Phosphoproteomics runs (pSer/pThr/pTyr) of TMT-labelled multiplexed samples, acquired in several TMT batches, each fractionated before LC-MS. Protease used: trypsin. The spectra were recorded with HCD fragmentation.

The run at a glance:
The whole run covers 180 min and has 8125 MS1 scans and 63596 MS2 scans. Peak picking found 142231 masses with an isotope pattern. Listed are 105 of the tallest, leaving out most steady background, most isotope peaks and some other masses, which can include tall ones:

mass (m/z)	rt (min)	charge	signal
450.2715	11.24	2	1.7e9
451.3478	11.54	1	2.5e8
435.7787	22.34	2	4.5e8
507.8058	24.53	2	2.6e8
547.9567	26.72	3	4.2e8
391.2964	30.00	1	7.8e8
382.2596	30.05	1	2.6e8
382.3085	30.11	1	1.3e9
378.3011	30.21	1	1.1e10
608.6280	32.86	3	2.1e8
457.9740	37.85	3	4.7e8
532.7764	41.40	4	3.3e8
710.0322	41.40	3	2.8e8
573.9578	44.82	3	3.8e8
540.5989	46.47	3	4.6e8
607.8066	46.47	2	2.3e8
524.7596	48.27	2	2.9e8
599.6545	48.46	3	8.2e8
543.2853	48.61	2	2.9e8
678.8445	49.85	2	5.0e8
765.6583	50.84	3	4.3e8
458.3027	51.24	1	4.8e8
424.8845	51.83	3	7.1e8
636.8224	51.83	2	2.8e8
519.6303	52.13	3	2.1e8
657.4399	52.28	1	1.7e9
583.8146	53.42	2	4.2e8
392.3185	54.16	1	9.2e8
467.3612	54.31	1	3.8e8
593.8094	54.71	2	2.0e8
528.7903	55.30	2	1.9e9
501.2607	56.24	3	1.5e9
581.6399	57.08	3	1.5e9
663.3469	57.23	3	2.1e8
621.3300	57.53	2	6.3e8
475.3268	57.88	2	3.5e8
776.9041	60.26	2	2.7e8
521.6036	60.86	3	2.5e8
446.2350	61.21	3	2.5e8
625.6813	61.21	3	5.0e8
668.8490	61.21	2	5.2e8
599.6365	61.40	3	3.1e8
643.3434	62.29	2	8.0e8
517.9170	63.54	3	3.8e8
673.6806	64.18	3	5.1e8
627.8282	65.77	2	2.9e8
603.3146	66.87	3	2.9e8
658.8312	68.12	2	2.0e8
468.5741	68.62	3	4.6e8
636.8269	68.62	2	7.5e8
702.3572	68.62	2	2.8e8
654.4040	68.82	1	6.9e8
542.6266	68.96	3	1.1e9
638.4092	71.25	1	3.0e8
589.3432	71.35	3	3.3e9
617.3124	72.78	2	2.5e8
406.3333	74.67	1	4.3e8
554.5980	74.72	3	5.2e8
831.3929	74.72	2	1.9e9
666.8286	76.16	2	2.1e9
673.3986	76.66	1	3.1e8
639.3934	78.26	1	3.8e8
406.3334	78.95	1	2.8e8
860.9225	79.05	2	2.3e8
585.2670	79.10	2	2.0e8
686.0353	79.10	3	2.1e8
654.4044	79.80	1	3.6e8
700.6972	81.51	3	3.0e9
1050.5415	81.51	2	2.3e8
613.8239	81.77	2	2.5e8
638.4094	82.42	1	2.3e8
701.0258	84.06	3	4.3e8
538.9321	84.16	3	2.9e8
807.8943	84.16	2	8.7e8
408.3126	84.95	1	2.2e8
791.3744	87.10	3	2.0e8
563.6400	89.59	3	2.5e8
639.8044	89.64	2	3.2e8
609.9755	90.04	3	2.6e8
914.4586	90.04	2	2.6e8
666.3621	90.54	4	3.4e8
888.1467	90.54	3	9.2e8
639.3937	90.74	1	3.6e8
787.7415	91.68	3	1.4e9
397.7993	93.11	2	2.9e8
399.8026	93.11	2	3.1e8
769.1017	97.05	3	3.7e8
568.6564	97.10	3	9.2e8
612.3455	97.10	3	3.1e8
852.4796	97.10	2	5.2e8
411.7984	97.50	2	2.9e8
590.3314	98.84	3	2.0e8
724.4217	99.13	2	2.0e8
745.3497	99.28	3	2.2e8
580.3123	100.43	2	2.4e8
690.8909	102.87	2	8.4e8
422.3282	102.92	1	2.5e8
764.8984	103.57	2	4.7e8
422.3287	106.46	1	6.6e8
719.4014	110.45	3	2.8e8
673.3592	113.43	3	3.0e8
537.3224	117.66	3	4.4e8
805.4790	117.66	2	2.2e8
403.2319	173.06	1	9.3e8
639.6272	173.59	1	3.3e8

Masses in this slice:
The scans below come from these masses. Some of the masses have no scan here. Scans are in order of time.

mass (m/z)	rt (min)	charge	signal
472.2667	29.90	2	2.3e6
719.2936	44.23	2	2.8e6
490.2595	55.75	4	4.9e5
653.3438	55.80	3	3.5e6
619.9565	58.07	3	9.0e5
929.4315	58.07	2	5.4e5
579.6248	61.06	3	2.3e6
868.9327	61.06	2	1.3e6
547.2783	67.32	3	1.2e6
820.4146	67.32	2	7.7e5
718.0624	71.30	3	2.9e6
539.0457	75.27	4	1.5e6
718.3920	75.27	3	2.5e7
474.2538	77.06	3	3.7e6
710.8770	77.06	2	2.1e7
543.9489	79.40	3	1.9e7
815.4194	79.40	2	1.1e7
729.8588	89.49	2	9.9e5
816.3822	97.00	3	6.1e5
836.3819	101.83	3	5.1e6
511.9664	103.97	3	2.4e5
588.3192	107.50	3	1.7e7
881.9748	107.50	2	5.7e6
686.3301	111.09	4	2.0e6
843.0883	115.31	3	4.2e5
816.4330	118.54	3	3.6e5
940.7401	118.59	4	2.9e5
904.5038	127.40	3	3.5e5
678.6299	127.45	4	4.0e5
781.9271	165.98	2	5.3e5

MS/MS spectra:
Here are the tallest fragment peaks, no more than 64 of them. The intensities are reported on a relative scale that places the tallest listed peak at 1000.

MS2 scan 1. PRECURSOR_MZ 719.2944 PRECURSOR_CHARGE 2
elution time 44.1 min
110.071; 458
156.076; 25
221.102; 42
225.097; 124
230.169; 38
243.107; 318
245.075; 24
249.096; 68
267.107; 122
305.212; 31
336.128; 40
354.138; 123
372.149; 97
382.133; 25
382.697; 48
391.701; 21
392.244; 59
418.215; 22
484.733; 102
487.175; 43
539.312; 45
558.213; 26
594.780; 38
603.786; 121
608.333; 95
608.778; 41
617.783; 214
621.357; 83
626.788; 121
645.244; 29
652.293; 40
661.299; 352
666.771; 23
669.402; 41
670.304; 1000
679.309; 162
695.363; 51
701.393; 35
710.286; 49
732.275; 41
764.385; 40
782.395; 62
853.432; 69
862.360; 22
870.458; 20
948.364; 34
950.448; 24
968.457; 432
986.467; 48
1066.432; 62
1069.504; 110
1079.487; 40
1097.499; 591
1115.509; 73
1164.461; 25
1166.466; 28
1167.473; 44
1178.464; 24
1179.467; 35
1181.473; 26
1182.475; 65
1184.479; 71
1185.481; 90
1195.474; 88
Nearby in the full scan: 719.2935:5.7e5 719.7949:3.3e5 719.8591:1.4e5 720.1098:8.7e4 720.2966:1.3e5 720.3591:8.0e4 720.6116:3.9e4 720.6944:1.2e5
Possible sequences: {"(+304.21)-SFS(+79.97)SSADEHS": 0.98}
Annotation:
| m/z | ion |
|---|---|
| 670.304 | prec-H3PO4 2+ |
| 1097.499 | b8-H3PO4 |
| 110.071 | immonium H |
| 968.457 | b7-H3PO4 |
| 243.107 | y2 |
| 617.783 | b9-H3PO4 2+ |
| 225.097 | y2-H2O |
| 354.138 | y3-H2O |
| 267.107 | internal EH |
| 372.149 | y3 |
| 608.333 | b3-H3PO4 |
| 1195.474 | b8 |
| 853.432 | b6-H3PO4 |
| 249.096 | internal EH-H2O |
| 782.395 | b5-H3PO4 |
| 1066.432 | b7 |
| 392.244 | b1 |
| 695.363 | b4-H3PO4 |
| 710.286 | prec-H2O 2+ |
| 539.312 | b2 |
| 487.175 | y4 |
| 732.275 | y7 |
| 948.364 | y9-H3PO4 |
| 305.212 | cleaved tag |
| 645.244 | y6 |
| 558.213 | y5 |
| 382.133 | internal DEH |
| 245.075 | internal DE |
| 666.771 | b9 2+ |
| 862.360 | b5-H2O |

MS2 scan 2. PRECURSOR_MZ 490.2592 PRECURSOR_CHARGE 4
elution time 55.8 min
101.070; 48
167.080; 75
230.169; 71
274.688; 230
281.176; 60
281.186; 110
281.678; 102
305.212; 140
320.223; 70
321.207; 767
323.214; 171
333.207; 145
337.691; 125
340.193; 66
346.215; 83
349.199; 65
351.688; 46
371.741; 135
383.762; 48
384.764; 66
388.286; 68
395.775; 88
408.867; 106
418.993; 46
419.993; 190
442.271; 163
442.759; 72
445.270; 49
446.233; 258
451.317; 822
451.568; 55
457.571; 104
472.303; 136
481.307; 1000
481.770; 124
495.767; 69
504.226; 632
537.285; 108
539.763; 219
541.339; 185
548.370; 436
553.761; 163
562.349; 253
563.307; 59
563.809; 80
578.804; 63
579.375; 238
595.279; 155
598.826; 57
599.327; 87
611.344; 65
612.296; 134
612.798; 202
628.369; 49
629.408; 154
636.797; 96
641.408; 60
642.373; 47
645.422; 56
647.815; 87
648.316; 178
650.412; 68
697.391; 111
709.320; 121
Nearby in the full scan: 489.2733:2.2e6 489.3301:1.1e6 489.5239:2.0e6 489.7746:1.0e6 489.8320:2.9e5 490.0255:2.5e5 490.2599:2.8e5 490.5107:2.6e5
Possible sequences: {"(+304.21)-HVSS(+79.97)PDVTTAQK(+304.21)": 0.98}
Annotation:
| m/z | ion |
|---|---|
| 451.317 | y1 |
| 504.226 | b6 2+ |
| 562.349 | y2-NH3 |
| 579.375 | y2 |
| 541.339 | b2 |
| 553.761 | b7 2+ |
| 442.271 | b1 |
| 595.279 | b8-H2O 2+ |
| 305.212 | cleaved tag |
| 697.391 | b4-H3PO4 |
| 281.678 | y2-NH3 2+ |
| 650.412 | y3 |
| 349.199 | b4-H3PO4 2+ |
| 628.369 | b3 |
| 101.070 | immonium Q |

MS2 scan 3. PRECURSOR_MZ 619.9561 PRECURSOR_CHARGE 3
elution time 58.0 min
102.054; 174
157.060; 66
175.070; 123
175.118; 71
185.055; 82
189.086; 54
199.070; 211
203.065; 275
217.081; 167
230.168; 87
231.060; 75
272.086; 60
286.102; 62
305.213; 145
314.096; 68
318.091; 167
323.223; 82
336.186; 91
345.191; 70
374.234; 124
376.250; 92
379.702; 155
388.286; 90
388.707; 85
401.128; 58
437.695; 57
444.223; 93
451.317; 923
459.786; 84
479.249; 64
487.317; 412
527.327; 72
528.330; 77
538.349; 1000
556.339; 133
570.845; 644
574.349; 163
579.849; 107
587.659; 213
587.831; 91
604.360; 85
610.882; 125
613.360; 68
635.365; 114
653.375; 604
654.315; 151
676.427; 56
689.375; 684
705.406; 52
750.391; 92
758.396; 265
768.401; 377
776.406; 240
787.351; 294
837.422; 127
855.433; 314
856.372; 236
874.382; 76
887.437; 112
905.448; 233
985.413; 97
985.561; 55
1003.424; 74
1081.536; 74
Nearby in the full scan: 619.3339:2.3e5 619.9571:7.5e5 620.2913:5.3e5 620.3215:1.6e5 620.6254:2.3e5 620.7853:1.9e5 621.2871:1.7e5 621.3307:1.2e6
Possible sequences: {"(+304.21)-S(+79.97)LSDSESDDSK(+304.21)": 0.99}
Annotation:
| m/z | ion |
|---|---|
| 538.349 | y2 |
| 451.317 | y1 |
| 689.375 | b4-H3PO4 |
| 653.375 | y3 |
| 487.317 | b2-H3PO4 |
| 768.401 | y4 |
| 855.433 | y5 |
| 787.351 | b4 |
| 203.065 | internal SD |
| 776.406 | b5-H3PO4 |
| 856.372 | b5-H2O |
| 905.448 | b6-H3PO4 |
| 199.070 | internal SE-H2O |
| 102.054 | immonium E |
| 217.081 | internal SE |
| 318.091 | internal SDD |
| 574.349 | b3-H3PO4 |
| 654.315 | b3-H2O |
| 305.213 | cleaved tag |
| 837.422 | y5-H2O |
| 175.070 | internal SD-CO |
| 635.365 | y3-H2O |
| 985.413 | b6-H2O |
| 750.391 | y4-H2O |
| 185.055 | internal SD-H2O |
| 874.382 | b5 |
| 231.060 | internal DD |
| 1003.424 | b6 |
| 189.086 | internal SE-CO |

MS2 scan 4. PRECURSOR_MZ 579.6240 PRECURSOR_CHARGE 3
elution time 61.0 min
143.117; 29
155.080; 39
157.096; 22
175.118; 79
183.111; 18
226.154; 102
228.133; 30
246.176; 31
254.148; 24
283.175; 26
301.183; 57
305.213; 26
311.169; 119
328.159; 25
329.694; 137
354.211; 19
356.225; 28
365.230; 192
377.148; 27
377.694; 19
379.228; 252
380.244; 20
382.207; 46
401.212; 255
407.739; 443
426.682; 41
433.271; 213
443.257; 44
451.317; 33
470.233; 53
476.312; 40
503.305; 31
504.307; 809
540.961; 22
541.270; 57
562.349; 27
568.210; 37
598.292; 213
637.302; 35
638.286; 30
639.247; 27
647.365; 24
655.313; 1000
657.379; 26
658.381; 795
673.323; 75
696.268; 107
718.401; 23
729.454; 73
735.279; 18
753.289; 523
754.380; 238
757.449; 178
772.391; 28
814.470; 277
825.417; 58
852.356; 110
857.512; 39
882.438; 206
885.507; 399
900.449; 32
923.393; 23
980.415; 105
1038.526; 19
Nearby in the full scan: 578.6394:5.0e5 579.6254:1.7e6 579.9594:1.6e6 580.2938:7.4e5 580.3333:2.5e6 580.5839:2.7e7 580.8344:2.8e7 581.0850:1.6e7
Possible sequences: {"(+304.21)-QAPGVGAVGGAS(+79.97)PER": 0.99}
Annotation:
| m/z | ion |
|---|---|
| 655.313 | y7-H3PO4 |
| 504.307 | b2 |
| 658.381 | b4 |
| 753.289 | y7 |
| 885.507 | b7 |
| 814.470 | b6 |
| 401.212 | y3 |
| 754.380 | y8-H3PO4 |
| 433.271 | b1 |
| 598.292 | y6-H3PO4 |
| 882.438 | y10-H3PO4 |
| 757.449 | b5 |
| 311.169 | internal PGVG |
| 852.356 | y8 |
| 696.268 | y6 |
| 980.415 | y10 |
| 175.118 | y1 |
| 729.454 | a5 |
| 825.417 | y9-H3PO4 |
| 541.270 | y5-H3PO4 |
| 470.233 | y4-H3PO4 |
| 382.207 | internal PGVGA |
| 426.682 | y8 2+ |
| 476.312 | a2 |
| 857.512 | a7 |
| 155.080 | internal PG |
| 568.210 | y4 |
| 228.133 | internal VGA |
| 377.148 | y7 2+ |
| 639.247 | y5 |
| 305.213 | cleaved tag |
| 328.159 | y7-H3PO4 2+ |
| 254.148 | internal PGV |
| 923.393 | y9 |
| 157.096 | internal GV |
| 1038.526 | y12-H3PO4 |
| 377.694 | y8-H3PO4 2+ |
| 735.279 | y7-H2O |

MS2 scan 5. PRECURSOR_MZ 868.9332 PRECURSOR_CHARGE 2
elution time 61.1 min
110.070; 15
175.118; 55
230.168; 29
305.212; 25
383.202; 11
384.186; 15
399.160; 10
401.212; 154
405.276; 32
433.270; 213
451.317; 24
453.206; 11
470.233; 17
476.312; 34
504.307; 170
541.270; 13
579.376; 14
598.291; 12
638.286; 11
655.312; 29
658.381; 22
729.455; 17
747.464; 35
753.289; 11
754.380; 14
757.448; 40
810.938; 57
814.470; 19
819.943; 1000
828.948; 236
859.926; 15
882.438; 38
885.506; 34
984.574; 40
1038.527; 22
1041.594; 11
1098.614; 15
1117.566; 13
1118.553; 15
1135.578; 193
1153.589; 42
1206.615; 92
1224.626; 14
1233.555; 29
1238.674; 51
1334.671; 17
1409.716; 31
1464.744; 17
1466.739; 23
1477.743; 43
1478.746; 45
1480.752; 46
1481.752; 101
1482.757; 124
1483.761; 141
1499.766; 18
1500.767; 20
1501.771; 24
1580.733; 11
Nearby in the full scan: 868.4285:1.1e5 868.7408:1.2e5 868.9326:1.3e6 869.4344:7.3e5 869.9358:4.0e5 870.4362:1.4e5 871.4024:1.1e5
The same neutral mass as scan 4, in a different charge state and at about the same time. Recurring here: scan 4's b2, b4, b5, b6, b7, y1, y3 and y7.
Possible sequences: {"(+304.21)-QAPGVGAVGGAS(+79.97)PER": 0.99}
Annotation:
| m/z | ion |
|---|---|
| 819.943 | prec-H3PO4 2+ |
| 433.270 | b1 |
| 1135.578 | y13-H3PO4 |
| 504.307 | b2 |
| 401.212 | y3 |
| 1206.615 | y14-H3PO4 |
| 175.118 | y1 |
| 1238.674 | b12-H3PO4 |
| 984.574 | b8 |
| 757.448 | b5 |
| 882.438 | y10-H3PO4 |
| 476.312 | a2 |
| 885.506 | b7 |
| 405.276 | a1 |
| 655.312 | y7-H3PO4 |
| 1233.555 | y13 |
| 305.212 | cleaved tag |
| 658.381 | b4 |
| 1038.527 | y12-H3PO4 |
| 814.470 | b6 |
| 729.455 | a5 |
| 470.233 | y4-H3PO4 |
| 1098.614 | b10 |
| 859.926 | prec-H2O 2+ |
| 384.186 | y3-NH3 |
| 754.380 | y8-H3PO4 |
| 541.270 | y5-H3PO4 |
| 598.291 | y6-H3PO4 |
| 753.289 | y7 |
| 383.202 | y3-H2O |
| 1041.594 | b9 |

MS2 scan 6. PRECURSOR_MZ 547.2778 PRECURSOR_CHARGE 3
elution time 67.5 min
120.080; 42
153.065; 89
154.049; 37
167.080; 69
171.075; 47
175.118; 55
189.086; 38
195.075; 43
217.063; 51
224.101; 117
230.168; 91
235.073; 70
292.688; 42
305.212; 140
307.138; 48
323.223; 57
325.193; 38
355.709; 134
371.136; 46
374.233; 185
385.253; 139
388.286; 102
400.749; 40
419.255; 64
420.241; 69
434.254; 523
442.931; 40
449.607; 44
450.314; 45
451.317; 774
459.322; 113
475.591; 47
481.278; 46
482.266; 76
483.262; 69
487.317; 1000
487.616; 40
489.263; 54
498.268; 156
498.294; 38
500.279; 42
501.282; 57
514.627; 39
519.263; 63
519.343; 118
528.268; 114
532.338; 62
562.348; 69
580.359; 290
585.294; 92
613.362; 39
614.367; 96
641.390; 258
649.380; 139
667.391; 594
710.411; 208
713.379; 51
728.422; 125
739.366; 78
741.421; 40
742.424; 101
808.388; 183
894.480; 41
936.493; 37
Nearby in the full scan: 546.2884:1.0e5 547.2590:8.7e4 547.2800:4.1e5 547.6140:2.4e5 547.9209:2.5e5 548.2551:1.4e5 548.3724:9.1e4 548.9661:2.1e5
Possible sequences: {"(+304.21)-S(+79.97)LPGSM(+15.99)SEK(+304.21)": 0.99}
Annotation:
| m/z | ion |
|---|---|
| 487.317 | b2-H3PO4 |
| 451.317 | y1 |
| 667.391 | y3 |
| 580.359 | y2 |
| 641.390 | b4-H3PO4 |
| 808.388 | b5-H2O |
| 305.212 | cleaved tag |
| 649.380 | y3-H2O |
| 728.422 | b5-H3PO4 |
| 528.268 | y7 2+ |
| 585.294 | b2 |
| 739.366 | b4 |
| 235.073 | internal SM(+15.99) |
| 562.348 | y2-H2O |
| 519.263 | y7-H2O 2+ |
| 217.063 | internal SM(+15.99)-H2O |
| 894.480 | y6-CH4SO |
| 325.193 | y3-H2O 2+ |

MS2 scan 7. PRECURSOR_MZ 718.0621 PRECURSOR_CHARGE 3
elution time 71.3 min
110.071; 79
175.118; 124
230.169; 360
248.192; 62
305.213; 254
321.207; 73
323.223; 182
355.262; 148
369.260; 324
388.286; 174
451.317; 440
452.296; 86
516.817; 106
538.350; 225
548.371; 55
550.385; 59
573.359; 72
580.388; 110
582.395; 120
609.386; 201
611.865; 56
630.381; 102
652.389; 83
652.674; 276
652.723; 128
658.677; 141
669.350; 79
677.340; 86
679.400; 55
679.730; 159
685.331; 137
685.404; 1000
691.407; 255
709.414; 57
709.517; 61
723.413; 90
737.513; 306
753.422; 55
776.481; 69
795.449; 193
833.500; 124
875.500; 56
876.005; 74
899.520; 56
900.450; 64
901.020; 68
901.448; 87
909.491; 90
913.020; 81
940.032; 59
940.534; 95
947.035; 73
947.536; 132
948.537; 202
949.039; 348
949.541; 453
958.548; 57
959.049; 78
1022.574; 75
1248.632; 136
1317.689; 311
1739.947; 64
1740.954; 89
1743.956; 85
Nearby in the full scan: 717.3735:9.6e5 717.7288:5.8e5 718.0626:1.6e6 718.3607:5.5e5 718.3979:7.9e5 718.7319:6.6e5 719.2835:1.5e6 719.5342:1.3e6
Possible sequences: {"(+304.21)-K(+304.21)PS(+79.97)ELNGEASK(+304.21)": 0.99}
Annotation:
| m/z | ion |
|---|---|
| 685.404 | prec-H3PO4 3+ |
| 451.317 | y1 |
| 369.260 | b1 2+ |
| 1317.689 | y10-H3PO4 |
| 737.513 | b1 |
| 305.213 | cleaved tag |
| 538.350 | y2 |
| 609.386 | y3 |
| 795.449 | y5 |
| 516.817 | b4-H3PO4 2+ |
| 630.381 | b6-H3PO4 2+ |
| 909.491 | y6 |
| 723.413 | b8-H3PO4 2+ |
| 452.296 | b3-H3PO4 2+ |
| 1022.574 | y7 |
| 573.359 | b5-H3PO4 2+ |
| 709.517 | a1 |

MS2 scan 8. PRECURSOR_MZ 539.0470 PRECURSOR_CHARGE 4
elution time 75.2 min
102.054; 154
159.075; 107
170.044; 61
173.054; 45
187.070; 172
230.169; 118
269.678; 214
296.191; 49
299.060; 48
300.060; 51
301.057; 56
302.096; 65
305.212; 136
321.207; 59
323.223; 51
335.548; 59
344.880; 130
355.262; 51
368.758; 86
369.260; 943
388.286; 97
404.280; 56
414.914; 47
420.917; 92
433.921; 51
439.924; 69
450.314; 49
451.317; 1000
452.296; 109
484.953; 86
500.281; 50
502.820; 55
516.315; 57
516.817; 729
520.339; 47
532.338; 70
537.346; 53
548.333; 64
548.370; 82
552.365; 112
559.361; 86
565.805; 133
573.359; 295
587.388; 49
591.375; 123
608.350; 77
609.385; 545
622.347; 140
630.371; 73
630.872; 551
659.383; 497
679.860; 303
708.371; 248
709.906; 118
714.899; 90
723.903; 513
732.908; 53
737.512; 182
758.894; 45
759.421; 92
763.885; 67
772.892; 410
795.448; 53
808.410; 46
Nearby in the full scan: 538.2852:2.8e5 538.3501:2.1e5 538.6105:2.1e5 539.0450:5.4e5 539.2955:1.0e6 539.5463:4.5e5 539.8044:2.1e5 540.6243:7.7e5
Compared with scan 7, the neutral mass is about 0.99 Da heavier. Recurring here: scan 7's b1, b1 2+, y1, y3 and y5.
Possible sequences: {"(+304.21)-K(+304.21)PS(+79.97)ELN(+0.98)GEASK(+304.21)": 0.90}
Annotation:
| m/z | ion |
|---|---|
| 451.317 | y1 |
| 369.260 | b1 2+ |
| 516.817 | b4-H3PO4 2+ |
| 630.872 | b6-H3PO4 2+ |
| 609.385 | y3 |
| 723.903 | b8-H3PO4 2+ |
| 659.383 | b7-H3PO4 2+ |
| 772.892 | b8 2+ |
| 679.860 | b6 2+ |
| 573.359 | b5-H3PO4 2+ |
| 708.371 | b7 2+ |
| 269.678 | y2 2+ |
| 737.512 | b1 |
| 187.070 | internal GE |
| 102.054 | immonium E |
| 622.347 | b5 2+ |
| 305.212 | cleaved tag |
| 565.805 | b4 2+ |
| 591.375 | y3-H2O |
| 452.296 | b3-H3PO4 2+ |
| 159.075 | internal AS |
| 759.421 | b9-H3PO4 2+ |
| 763.885 | b8-H2O 2+ |
| 302.096 | internal N(+0.98)GE |
| 795.448 | y5 |
| 296.191 | y3-H2O 2+ |
| 520.339 | y2-H2O |
| 808.410 | b9 2+ |
| 173.054 | internal N(+0.98)G |

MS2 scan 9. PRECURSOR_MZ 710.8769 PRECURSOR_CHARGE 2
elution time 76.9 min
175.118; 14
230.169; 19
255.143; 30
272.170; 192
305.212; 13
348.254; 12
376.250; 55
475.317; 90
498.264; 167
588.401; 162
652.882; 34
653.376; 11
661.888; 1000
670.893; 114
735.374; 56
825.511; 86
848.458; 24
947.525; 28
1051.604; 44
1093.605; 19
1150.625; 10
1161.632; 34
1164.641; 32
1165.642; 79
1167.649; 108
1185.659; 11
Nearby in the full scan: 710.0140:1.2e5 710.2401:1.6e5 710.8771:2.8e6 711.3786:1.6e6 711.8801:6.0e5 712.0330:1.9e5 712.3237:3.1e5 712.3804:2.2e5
Possible sequences: {"(+304.21)-AVLPAS(+79.97)PEPR": 0.98}
Annotation:
| m/z | ion |
|---|---|
| 661.888 | prec-H3PO4 2+ |
| 272.170 | y2 |
| 498.264 | y4 |
| 588.401 | b3 |
| 475.317 | b2 |
| 825.511 | b6-H3PO4 |
| 735.374 | y7-H3PO4 |
| 376.250 | b1 |
| 1051.604 | b8-H3PO4 |
| 255.143 | y2-NH3 |
| 947.525 | y9-H3PO4 |
| 848.458 | y8-H3PO4 |
| 175.118 | y1 |
| 305.212 | cleaved tag |
| 348.254 | a1 |

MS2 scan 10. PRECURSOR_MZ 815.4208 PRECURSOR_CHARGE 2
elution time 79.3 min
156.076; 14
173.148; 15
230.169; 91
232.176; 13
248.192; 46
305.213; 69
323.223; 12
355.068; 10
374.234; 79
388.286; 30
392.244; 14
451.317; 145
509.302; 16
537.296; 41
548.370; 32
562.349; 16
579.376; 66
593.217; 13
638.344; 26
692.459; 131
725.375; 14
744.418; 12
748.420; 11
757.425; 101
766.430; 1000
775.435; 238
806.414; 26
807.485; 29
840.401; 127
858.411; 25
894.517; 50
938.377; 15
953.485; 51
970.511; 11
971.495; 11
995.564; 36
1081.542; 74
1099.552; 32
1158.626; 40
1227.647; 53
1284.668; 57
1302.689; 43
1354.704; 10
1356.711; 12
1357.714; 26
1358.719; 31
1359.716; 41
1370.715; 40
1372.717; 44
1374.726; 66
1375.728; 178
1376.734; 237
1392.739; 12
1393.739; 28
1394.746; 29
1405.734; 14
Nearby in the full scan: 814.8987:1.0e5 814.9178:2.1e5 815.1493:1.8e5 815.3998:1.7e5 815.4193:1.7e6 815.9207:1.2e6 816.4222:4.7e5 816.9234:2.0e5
Possible sequences: {"(+304.21)-S(+79.97)YTSDLQK(+304.21)": 0.99}
Annotation:
| m/z | ion |
|---|---|
| 766.430 | prec-H3PO4 2+ |
| 451.317 | y1 |
| 692.459 | y3 |
| 840.401 | b5-H3PO4 |
| 1081.542 | b7-H3PO4 |
| 305.213 | cleaved tag |
| 579.376 | y2 |
| 953.485 | b6-H3PO4 |
| 894.517 | y5 |
| 537.296 | b2-H3PO4 |
| 1158.626 | y7 |
| 995.564 | y6 |
| 807.485 | y4 |
| 806.414 | prec-H2O 2+ |
| 638.344 | b3-H3PO4 |
| 562.349 | y2-NH3 |
| 938.377 | b5 |
| 725.375 | b4-H3PO4 |

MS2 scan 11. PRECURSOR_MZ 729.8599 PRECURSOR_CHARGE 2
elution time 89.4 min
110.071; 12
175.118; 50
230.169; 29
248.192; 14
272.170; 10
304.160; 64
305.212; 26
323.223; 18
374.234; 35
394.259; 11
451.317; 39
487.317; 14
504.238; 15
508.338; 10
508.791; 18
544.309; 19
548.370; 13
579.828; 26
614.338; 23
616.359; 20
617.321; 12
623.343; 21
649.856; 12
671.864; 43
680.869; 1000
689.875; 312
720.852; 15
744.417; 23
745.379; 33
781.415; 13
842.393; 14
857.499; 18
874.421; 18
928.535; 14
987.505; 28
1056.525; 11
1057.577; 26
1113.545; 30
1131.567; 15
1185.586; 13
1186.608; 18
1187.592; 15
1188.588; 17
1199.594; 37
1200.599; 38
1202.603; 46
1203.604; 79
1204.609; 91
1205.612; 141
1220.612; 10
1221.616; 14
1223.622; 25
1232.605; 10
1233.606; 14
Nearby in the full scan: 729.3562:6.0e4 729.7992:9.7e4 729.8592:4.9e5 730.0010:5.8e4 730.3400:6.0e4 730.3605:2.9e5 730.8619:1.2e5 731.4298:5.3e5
Possible sequences: {"(+304.21)-ELS(+79.97)QLEAER": 0.75}
Annotation:
| m/z | ion |
|---|---|
| 680.869 | prec-H3PO4 2+ |
| 304.160 | y2 |
| 175.118 | y1 |
| 745.379 | y6 |
| 1057.577 | b7-H3PO4 |
| 305.212 | cleaved tag |
| 744.417 | b4-H3PO4 |
| 616.359 | b3-H3PO4 |
| 857.499 | b5-H3PO4 |
| 720.852 | prec-H2O 2+ |
| 504.238 | y4 |
| 842.393 | b4 |
| 617.321 | y5 |

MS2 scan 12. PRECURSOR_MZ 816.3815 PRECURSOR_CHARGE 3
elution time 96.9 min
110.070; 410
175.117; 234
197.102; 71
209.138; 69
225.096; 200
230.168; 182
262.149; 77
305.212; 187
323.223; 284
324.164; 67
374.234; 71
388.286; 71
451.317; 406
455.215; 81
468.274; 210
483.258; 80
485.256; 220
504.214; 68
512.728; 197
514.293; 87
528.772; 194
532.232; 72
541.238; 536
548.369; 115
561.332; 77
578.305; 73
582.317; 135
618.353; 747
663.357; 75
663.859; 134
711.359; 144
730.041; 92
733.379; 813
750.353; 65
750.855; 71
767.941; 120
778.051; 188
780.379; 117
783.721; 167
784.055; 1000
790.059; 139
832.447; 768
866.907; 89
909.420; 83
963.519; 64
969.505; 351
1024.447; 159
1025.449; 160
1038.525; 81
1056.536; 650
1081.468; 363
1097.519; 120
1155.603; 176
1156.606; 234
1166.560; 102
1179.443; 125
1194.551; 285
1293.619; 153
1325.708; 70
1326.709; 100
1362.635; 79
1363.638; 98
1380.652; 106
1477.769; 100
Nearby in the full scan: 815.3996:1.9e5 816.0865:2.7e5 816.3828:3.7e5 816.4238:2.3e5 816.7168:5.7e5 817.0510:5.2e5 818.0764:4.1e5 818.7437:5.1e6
Possible sequences: {"(+304.21)-YNES(+79.97)EDGLVSHVDGSVISR": 0.98}
Annotation:
| m/z | ion |
|---|---|
| 733.379 | y7 |
| 832.447 | y8 |
| 618.353 | y6 |
| 1056.536 | y10 |
| 110.070 | immonium H |
| 1081.468 | b7-H3PO4 |
| 969.505 | y9 |
| 1194.551 | b8-H3PO4 |
| 175.117 | y1 |
| 1156.606 | y11 M+1 |
| 485.256 | y9 2+ |
| 468.274 | b1 |
| 225.096 | internal SH |
| 528.772 | y10 2+ |
| 305.212 | cleaved tag |
| 1155.603 | y11 |
| 783.721 | prec-H3PO4 3+ |
| 1025.449 | b6-H3PO4 M+1 |
| 1024.447 | b6-H3PO4 |
| 1293.619 | b9-H3PO4 |
| 711.359 | b3 |
| 582.317 | b2 |
| 1179.443 | b7 |
| 780.379 | b4-H3PO4 |
| 1380.652 | b10-H3PO4 |
| 1326.709 | y13 M+1 |
| 909.420 | b5-H3PO4 |
| 1038.525 | y10-H2O |
| 262.149 | y2 |
| 561.332 | y5 |
| 663.357 | y13 2+ |
| 578.305 | y11 2+ |
| 197.102 | internal SH-CO |
| 1325.708 | y13 |
| 324.164 | internal VSH |

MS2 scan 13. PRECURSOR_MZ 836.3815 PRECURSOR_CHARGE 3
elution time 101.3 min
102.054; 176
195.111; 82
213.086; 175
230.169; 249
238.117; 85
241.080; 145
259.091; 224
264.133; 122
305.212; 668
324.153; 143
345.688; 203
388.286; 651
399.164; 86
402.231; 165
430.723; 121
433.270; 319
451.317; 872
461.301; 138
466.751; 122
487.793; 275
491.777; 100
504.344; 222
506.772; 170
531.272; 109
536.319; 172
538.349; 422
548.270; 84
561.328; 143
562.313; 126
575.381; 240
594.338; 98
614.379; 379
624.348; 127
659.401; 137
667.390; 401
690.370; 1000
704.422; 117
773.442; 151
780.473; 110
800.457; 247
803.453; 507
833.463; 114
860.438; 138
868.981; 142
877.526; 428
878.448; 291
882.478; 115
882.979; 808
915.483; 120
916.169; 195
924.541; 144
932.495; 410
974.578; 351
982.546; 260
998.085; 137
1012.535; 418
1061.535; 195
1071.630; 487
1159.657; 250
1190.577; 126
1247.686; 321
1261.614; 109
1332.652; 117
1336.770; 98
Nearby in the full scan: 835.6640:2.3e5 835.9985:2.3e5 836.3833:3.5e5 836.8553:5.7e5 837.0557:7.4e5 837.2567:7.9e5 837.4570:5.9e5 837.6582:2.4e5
Possible sequences: {"(+304.21)-TTSTS(+79.97)NPSS(+79.97)PAPDWYK(+304.21)": 0.40, "(+304.21)-TTST(+79.97)SNPSS(+79.97)PAPDWYK(+304.21)": 0.25, "(+304.21)-TTSTS(+79.97)NPS(+79.97)SPAPDWYK(+304.21)": 0.10, "(+304.21)-TTST(+79.97)SNPS(+79.97)SPAPDWYK(+304.21)": 0.05}
The peaks do not settle the modification site.
Annotation for the leading candidate:
| m/z | ion |
|---|---|
| 451.317 | y1 |
| 305.212 | cleaved tag |
| 1012.535 | y5 |
| 614.379 | y2 |
| 878.448 | b6-H3PO4 |
| 800.457 | y3 |
| 506.772 | y5 2+ |
| 915.483 | y4 |
| 594.338 | b3 |

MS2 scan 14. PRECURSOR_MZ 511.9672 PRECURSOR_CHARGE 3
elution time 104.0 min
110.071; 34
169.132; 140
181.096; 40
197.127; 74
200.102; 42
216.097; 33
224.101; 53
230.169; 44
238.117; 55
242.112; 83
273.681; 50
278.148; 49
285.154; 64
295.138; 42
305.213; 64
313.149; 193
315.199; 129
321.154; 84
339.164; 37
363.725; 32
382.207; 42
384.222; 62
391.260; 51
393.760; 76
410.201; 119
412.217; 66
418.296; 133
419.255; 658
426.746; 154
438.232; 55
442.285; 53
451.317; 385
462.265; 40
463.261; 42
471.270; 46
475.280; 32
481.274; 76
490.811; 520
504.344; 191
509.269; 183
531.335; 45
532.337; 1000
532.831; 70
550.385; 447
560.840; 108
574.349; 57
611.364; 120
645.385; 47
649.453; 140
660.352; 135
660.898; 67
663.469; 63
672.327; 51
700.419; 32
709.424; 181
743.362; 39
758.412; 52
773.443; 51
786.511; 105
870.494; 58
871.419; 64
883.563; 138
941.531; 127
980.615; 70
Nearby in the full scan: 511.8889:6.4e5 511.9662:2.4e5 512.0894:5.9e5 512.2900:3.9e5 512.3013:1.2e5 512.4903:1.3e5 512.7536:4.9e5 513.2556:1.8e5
Possible sequences: {"(+304.21)-ST(+79.97)VAQLVK(+304.21)": 0.50, "(+304.21)-S(+79.97)TVAQLVK(+304.21)": 0.40, "(+304.21)-LGS(+79.97)TQIVK(+304.21)": 0.05}
Annotation for the leading candidate:
| m/z | ion |
|---|---|
| 550.385 | y2 |
| 451.317 | y1 |
| 305.213 | cleaved tag |
| 871.419 | b5 |
| 663.469 | y3 |
| 574.349 | b3-H3PO4 |
| 773.443 | b5-H3PO4 |
| 672.327 | b3 |
| 645.385 | b4-H3PO4 |
| 743.362 | b4 |
| 475.280 | b2-H3PO4 |

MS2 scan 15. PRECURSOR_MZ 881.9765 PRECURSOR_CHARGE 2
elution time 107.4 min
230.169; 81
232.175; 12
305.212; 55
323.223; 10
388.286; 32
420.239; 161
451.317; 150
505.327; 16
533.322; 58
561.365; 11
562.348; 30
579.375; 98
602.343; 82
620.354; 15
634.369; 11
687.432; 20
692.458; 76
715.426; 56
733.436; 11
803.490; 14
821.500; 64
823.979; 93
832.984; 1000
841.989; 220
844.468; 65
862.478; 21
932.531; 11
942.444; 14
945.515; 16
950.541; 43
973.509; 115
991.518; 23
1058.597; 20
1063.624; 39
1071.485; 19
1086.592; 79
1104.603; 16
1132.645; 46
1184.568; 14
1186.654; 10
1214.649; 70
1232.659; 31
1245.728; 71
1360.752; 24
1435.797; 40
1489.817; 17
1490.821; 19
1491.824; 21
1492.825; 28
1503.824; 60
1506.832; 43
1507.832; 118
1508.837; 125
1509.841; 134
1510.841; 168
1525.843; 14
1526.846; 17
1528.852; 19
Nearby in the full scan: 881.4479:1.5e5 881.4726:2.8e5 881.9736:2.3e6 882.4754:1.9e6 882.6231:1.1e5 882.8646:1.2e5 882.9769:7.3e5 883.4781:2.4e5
Possible sequences: {"(+304.21)-DLS(+79.97)LEEIQK(+304.21)": 0.98}
Annotation:
| m/z | ion |
|---|---|
| 832.984 | prec-H3PO4 2+ |
| 420.239 | b1 |
| 451.317 | y1 |
| 973.509 | b6-H3PO4 |
| 579.375 | y2 |
| 602.343 | b3-H3PO4 |
| 1086.592 | b7-H3PO4 |
| 692.458 | y3 |
| 1245.728 | y8-H3PO4 |
| 1214.649 | b8-H3PO4 |
| 844.468 | b5-H3PO4 |
| 821.500 | y4 |
| 533.322 | b2 |
| 715.426 | b4-H3PO4 |
| 305.212 | cleaved tag |
| 1132.645 | y7-H3PO4 |
| 950.541 | y5 |
| 1063.624 | y6 |
| 562.348 | y2-NH3 |
| 1071.485 | b6 |
| 505.327 | a2 |
| 1184.568 | b7 |
| 803.490 | y4-H2O |
| 942.444 | b5 |
| 932.531 | y5-H2O |
| 561.365 | y2-H2O |

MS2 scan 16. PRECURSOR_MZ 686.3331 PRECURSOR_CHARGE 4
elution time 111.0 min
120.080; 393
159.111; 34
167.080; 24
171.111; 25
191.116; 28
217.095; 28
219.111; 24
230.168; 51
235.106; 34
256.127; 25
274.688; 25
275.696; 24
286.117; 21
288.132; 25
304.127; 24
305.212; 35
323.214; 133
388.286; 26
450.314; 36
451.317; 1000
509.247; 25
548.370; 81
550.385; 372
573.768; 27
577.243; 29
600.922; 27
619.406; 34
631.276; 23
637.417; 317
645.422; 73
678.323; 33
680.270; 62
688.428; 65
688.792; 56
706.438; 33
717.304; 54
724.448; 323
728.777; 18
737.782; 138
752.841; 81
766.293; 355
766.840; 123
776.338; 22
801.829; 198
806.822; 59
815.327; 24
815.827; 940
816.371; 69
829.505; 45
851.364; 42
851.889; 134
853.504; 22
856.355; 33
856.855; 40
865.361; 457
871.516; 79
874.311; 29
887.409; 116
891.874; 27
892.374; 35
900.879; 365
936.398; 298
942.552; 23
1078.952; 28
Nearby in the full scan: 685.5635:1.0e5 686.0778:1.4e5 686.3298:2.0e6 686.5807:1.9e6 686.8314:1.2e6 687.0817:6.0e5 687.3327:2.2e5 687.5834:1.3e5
Possible sequences: {"(+304.21)-EEDRNS(+79.97)EDDGVVAAFSSVK(+304.21)": 0.95}
Annotation:
| m/z | ion |
|---|---|
| 451.317 | y1 |
| 815.827 | b11 2+ |
| 865.361 | b12 2+ |
| 120.080 | immonium F |
| 550.385 | y2 |
| 900.879 | b13 2+ |
| 766.293 | b10 2+ |
| 724.448 | y4 |
| 637.417 | y3 |
| 936.398 | b14 2+ |
| 737.782 | b9 2+ |
| 851.889 | b13-H3PO4 2+ |
| 766.840 | b11-H3PO4 2+ |
| 887.409 | b14-H3PO4 2+ |
| 871.516 | y5 |
| 816.371 | b12-H3PO4 2+ |
| 680.270 | b8 2+ |
| 806.822 | b11-H2O 2+ |
| 688.792 | b9-H3PO4 2+ |
| 717.304 | b10-H3PO4 2+ |
| 856.855 | b12-NH3 2+ |
| 892.374 | b13-NH3 2+ |
| 305.212 | cleaved tag |
| 619.406 | y3-H2O |
| 235.106 | internal FS |
| 706.438 | y4-H2O |
| 678.323 | b3 |
| 856.355 | b12-H2O 2+ |
| 191.116 | internal AF-CO |
| 217.095 | internal FS-H2O |
| 573.768 | b7-H3PO4 2+ |
| 891.874 | b13-H2O 2+ |
| 171.111 | internal VA |
| 509.247 | b6-H3PO4 2+ |
| 275.696 | y2 2+ |
| 219.111 | internal AF |
| 942.552 | y6 |
| 631.276 | b8-H3PO4 2+ |
| 853.504 | y5-H2O |
| 728.777 | b9-H2O 2+ |

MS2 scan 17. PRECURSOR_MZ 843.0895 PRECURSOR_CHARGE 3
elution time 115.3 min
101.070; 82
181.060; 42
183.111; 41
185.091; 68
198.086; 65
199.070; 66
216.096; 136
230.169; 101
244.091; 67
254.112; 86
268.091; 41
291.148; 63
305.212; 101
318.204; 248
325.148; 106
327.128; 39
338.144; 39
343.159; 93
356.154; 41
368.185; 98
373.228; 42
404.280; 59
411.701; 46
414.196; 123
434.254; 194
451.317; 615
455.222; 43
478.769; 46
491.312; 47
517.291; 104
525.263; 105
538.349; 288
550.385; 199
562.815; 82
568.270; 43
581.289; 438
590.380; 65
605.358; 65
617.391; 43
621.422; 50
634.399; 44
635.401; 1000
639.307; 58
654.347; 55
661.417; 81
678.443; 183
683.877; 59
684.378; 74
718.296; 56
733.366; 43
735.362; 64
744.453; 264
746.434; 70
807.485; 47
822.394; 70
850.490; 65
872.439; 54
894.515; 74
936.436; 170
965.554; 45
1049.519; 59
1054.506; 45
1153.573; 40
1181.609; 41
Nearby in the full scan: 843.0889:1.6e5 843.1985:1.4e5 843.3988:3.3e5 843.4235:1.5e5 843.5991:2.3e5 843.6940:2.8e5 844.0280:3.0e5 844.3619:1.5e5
Possible sequences: {"(+304.21)-VSVAT(+79.97)PDVS(+79.97)LEASEGAVK(+304.21)": 0.98}
Annotation:
| m/z | ion |
|---|---|
| 451.317 | y1 |
| 744.453 | b5-H3PO4 |
| 550.385 | y2 |
| 678.443 | y4 |
| 305.212 | cleaved tag |
| 661.417 | b4 |
| 894.515 | y6 |
| 590.380 | b3 |
| 404.280 | b1 |
| 621.422 | y3 |
| 491.312 | b2 |
| 807.485 | y5 |
| 965.554 | y7 |
| 1054.506 | b7 |
| 1153.573 | b8 |

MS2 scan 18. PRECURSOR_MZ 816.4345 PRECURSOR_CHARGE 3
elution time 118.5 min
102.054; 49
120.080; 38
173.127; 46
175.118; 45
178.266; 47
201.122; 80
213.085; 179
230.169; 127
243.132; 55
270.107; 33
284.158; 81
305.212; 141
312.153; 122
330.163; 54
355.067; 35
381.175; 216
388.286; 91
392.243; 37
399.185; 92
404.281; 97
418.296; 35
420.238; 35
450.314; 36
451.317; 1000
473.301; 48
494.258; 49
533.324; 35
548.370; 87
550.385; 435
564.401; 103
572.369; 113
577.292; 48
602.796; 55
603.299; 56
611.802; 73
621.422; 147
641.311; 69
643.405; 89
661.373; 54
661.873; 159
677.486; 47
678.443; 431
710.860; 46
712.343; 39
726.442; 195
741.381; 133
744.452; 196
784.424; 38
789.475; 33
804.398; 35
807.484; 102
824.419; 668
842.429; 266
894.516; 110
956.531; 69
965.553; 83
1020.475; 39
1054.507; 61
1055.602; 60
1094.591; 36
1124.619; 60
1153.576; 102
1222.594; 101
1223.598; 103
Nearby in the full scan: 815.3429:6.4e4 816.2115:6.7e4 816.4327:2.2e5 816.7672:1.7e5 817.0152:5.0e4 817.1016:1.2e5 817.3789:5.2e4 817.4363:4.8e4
Compared with scan 17, this peptide measures about 79.97 Da lighter. Recurring here: that scan's b8, y1, y2, y3, y4, y5, y6 and y7.
Possible sequences: {"(+304.21)-VS(+79.97)VATPDVSLEASEGAVK(+304.21)": 0.98}
Annotation:
| m/z | ion |
|---|---|
| 451.317 | y1 |
| 824.419 | b5-H2O |
| 550.385 | y2 |
| 678.443 | y4 |
| 842.429 | b5 |
| 744.452 | b5-H3PO4 |
| 213.085 | internal PD |
| 621.422 | y3 |
| 305.212 | cleaved tag |
| 741.381 | b4 |
| 312.153 | internal PDV |
| 572.369 | b3-H3PO4 |
| 894.516 | y6 |
| 1223.598 | b9-H2O M+1 |
| 807.484 | y5 |
| 1153.576 | b8 |
| 1222.594 | b9-H2O |
| 404.281 | b1 |
| 399.185 | internal PDVS |
| 643.405 | b4-H3PO4 |
| 965.553 | y7 |
| 201.122 | internal SL |
| 956.531 | b7-H3PO4 |
| 641.311 | internal PDVSLE |
| 1054.507 | b7 |
| 1055.602 | b8-H3PO4 |
| 243.132 | internal LE |
| 330.163 | internal SLE |
| 102.054 | immonium E |
| 473.301 | b2-H3PO4 |
| 173.127 | internal SL-CO |
| 1094.591 | y8 |
| 789.475 | y5-H2O |

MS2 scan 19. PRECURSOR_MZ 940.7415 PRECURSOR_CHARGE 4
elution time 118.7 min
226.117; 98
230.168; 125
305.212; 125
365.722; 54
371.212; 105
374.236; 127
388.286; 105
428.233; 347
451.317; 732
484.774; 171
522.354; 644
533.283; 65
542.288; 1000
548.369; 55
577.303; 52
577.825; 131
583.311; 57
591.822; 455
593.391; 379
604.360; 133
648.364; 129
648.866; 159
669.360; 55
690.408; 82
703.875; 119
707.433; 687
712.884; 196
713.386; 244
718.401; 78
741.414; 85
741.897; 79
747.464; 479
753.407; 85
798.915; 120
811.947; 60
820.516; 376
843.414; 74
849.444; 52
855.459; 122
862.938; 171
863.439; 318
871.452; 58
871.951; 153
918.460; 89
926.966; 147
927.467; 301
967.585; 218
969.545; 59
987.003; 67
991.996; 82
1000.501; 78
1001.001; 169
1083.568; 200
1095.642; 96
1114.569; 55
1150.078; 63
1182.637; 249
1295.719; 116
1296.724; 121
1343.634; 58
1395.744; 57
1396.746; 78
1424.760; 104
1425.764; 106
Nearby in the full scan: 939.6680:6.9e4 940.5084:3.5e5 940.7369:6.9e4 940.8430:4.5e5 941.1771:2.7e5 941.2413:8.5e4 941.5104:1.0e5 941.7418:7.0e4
Possible sequences: {"(+304.21)-RLS(+79.97)VQGQAISVVGSQSTM(+15.99)SPLEEEVPQAK(+304.21)": 0.40, "(+304.21)-RLSVQGQAIS(+79.97)VVGSQSTM(+15.99)SPLEEEVPQAK(+304.21)": 0.15}
The peaks do not settle the modification site.
Annotation for the leading candidate:
| m/z | ion |
|---|---|
| 451.317 | y1 |
| 522.354 | y2 |
| 747.464 | y4 |
| 713.386 | b10 2+ M+1 |
| 712.884 | b10 2+ |
| 374.236 | y4 2+ |
| 305.212 | cleaved tag |
| 703.875 | b10-H2O 2+ |
| 1425.764 | b10 M+1 |
| 1424.760 | b10 |
| 753.407 | b11-H2O 2+ |
| 1150.078 | b19-H2O 2+ |
| 811.947 | b12 2+ |
| 669.360 | b9 2+ |
| 365.722 | y4-NH3 2+ |
| 577.303 | b7 2+ |

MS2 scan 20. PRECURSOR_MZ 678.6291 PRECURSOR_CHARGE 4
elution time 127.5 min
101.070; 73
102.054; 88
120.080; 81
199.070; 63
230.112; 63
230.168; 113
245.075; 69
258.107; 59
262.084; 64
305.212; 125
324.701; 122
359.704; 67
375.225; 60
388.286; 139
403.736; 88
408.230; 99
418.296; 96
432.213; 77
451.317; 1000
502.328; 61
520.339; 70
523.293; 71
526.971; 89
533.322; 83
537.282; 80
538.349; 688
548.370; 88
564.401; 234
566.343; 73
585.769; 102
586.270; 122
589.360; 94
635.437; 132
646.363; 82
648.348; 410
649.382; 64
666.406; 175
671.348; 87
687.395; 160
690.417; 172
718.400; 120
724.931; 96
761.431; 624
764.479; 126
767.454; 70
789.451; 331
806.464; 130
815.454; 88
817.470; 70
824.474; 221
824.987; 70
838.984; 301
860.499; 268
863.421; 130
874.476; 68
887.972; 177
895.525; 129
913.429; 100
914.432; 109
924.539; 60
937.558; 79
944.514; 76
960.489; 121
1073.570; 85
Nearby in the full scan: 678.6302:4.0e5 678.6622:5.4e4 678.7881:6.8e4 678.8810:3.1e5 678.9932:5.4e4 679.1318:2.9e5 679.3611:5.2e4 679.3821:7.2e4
Possible sequences: {"(+304.21)-LDDLVSK(+304.21)S(+79.97)EVLGTQSK(+304.21)": 0.90, "(+304.21)-LDDLVS(+79.97)K(+304.21)SEVLGTQSK(+304.21)": 0.05}
The peaks do not settle the modification site.
Annotation for the leading candidate:
| m/z | ion |
|---|---|
| 451.317 | y1 |
| 538.349 | y2 |
| 761.431 | b4 |
| 648.348 | b3 |
| 789.451 | b9-H3PO4 2+ |
| 838.984 | b10-H3PO4 2+ |
| 860.499 | b5 |
| 824.474 | y5 |
| 887.972 | b10 2+ |
| 666.406 | y3 |
| 690.417 | b7 2+ |
| 806.464 | y5-H2O |
| 895.525 | b11-H3PO4 2+ |
| 305.212 | cleaved tag |
| 324.701 | y3-H2O 2+ |
| 418.296 | b1 |
| 724.931 | b8-H3PO4 2+ |
| 102.054 | immonium E |
| 403.736 | y5-H2O 2+ |
| 533.322 | b2 |
| 937.558 | y6 |
| 944.514 | b11 2+ |
| 101.070 | immonium Q |
| 520.339 | y2-H2O |
| 767.454 | y4 |
| 874.476 | y10-NH3 2+ |
| 649.382 | y3-NH3 |
| 230.112 | internal TQ |
| 375.225 | y4-H2O 2+ |

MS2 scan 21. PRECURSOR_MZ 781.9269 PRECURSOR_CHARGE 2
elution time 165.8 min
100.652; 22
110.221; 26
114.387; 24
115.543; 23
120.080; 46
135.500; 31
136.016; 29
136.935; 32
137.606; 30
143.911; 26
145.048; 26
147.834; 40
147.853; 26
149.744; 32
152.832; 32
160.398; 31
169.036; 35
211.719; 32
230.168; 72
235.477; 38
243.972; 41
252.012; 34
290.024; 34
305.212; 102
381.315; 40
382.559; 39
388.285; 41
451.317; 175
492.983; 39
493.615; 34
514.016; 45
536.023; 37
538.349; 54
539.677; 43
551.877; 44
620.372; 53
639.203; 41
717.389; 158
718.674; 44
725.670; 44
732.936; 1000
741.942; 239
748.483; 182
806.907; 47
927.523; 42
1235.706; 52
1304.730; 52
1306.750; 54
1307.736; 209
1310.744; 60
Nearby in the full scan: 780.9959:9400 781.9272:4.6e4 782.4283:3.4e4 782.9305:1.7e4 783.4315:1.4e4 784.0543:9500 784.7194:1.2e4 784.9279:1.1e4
Possible sequences: unknown

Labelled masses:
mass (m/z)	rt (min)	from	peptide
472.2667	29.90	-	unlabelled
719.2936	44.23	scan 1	(+304.21)-SFS(+79.97)SSADEHS
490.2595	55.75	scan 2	(+304.21)-HVSS(+79.97)PDVTTAQK(+304.21)
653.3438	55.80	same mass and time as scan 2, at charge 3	(+304.21)-HVSS(+79.97)PDVTTAQK(+304.21)
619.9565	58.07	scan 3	(+304.21)-S(+79.97)LSDSESDDSK(+304.21)
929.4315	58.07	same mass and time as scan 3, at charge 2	(+304.21)-S(+79.97)LSDSESDDSK(+304.21)
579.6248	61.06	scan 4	(+304.21)-QAPGVGAVGGAS(+79.97)PER
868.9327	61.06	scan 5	(+304.21)-QAPGVGAVGGAS(+79.97)PER
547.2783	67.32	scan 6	(+304.21)-S(+79.97)LPGSM(+15.99)SEK(+304.21)
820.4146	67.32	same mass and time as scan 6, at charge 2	(+304.21)-S(+79.97)LPGSM(+15.99)SEK(+304.21)
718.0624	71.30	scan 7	(+304.21)-K(+304.21)PS(+79.97)ELNGEASK(+304.21)
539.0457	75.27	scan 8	(+304.21)-K(+304.21)PS(+79.97)ELN(+0.98)GEASK(+304.21)
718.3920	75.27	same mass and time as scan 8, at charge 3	(+304.21)-K(+304.21)PS(+79.97)ELN(+0.98)GEASK(+304.21)
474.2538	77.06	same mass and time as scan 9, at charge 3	(+304.21)-AVLPAS(+79.97)PEPR
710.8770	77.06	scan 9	(+304.21)-AVLPAS(+79.97)PEPR
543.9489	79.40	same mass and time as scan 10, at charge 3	(+304.21)-S(+79.97)YTSDLQK(+304.21)
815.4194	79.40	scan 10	(+304.21)-S(+79.97)YTSDLQK(+304.21)
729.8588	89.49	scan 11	(+304.21)-ELS(+79.97)QLEAER (uncertain)
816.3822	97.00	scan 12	(+304.21)-YNES(+79.97)EDGLVSHVDGSVISR
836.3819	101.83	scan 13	(+304.21)-TTSTS(+79.97)NPSS(+79.97)PAPDWYK(+304.21) (site uncertain)
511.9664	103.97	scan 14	(+304.21)-ST(+79.97)VAQLVK(+304.21) (site uncertain)
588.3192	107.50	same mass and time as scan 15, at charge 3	(+304.21)-DLS(+79.97)LEEIQK(+304.21)
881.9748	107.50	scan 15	(+304.21)-DLS(+79.97)LEEIQK(+304.21)
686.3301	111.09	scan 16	(+304.21)-EEDRNS(+79.97)EDDGVVAAFSSVK(+304.21)
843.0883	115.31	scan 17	(+304.21)-VSVAT(+79.97)PDVS(+79.97)LEASEGAVK(+304.21)
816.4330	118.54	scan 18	(+304.21)-VS(+79.97)VATPDVSLEASEGAVK(+304.21)
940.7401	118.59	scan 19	(+304.21)-RLS(+79.97)VQGQAISVVGSQSTM(+15.99)SPLEEEVPQAK(+304.21) (only a guess)
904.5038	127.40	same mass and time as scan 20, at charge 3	(+304.21)-LDDLVSK(+304.21)S(+79.97)EVLGTQSK(+304.21) (site uncertain)
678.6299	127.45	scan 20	(+304.21)-LDDLVSK(+304.21)S(+79.97)EVLGTQSK(+304.21) (site uncertain)
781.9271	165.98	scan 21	unlabelled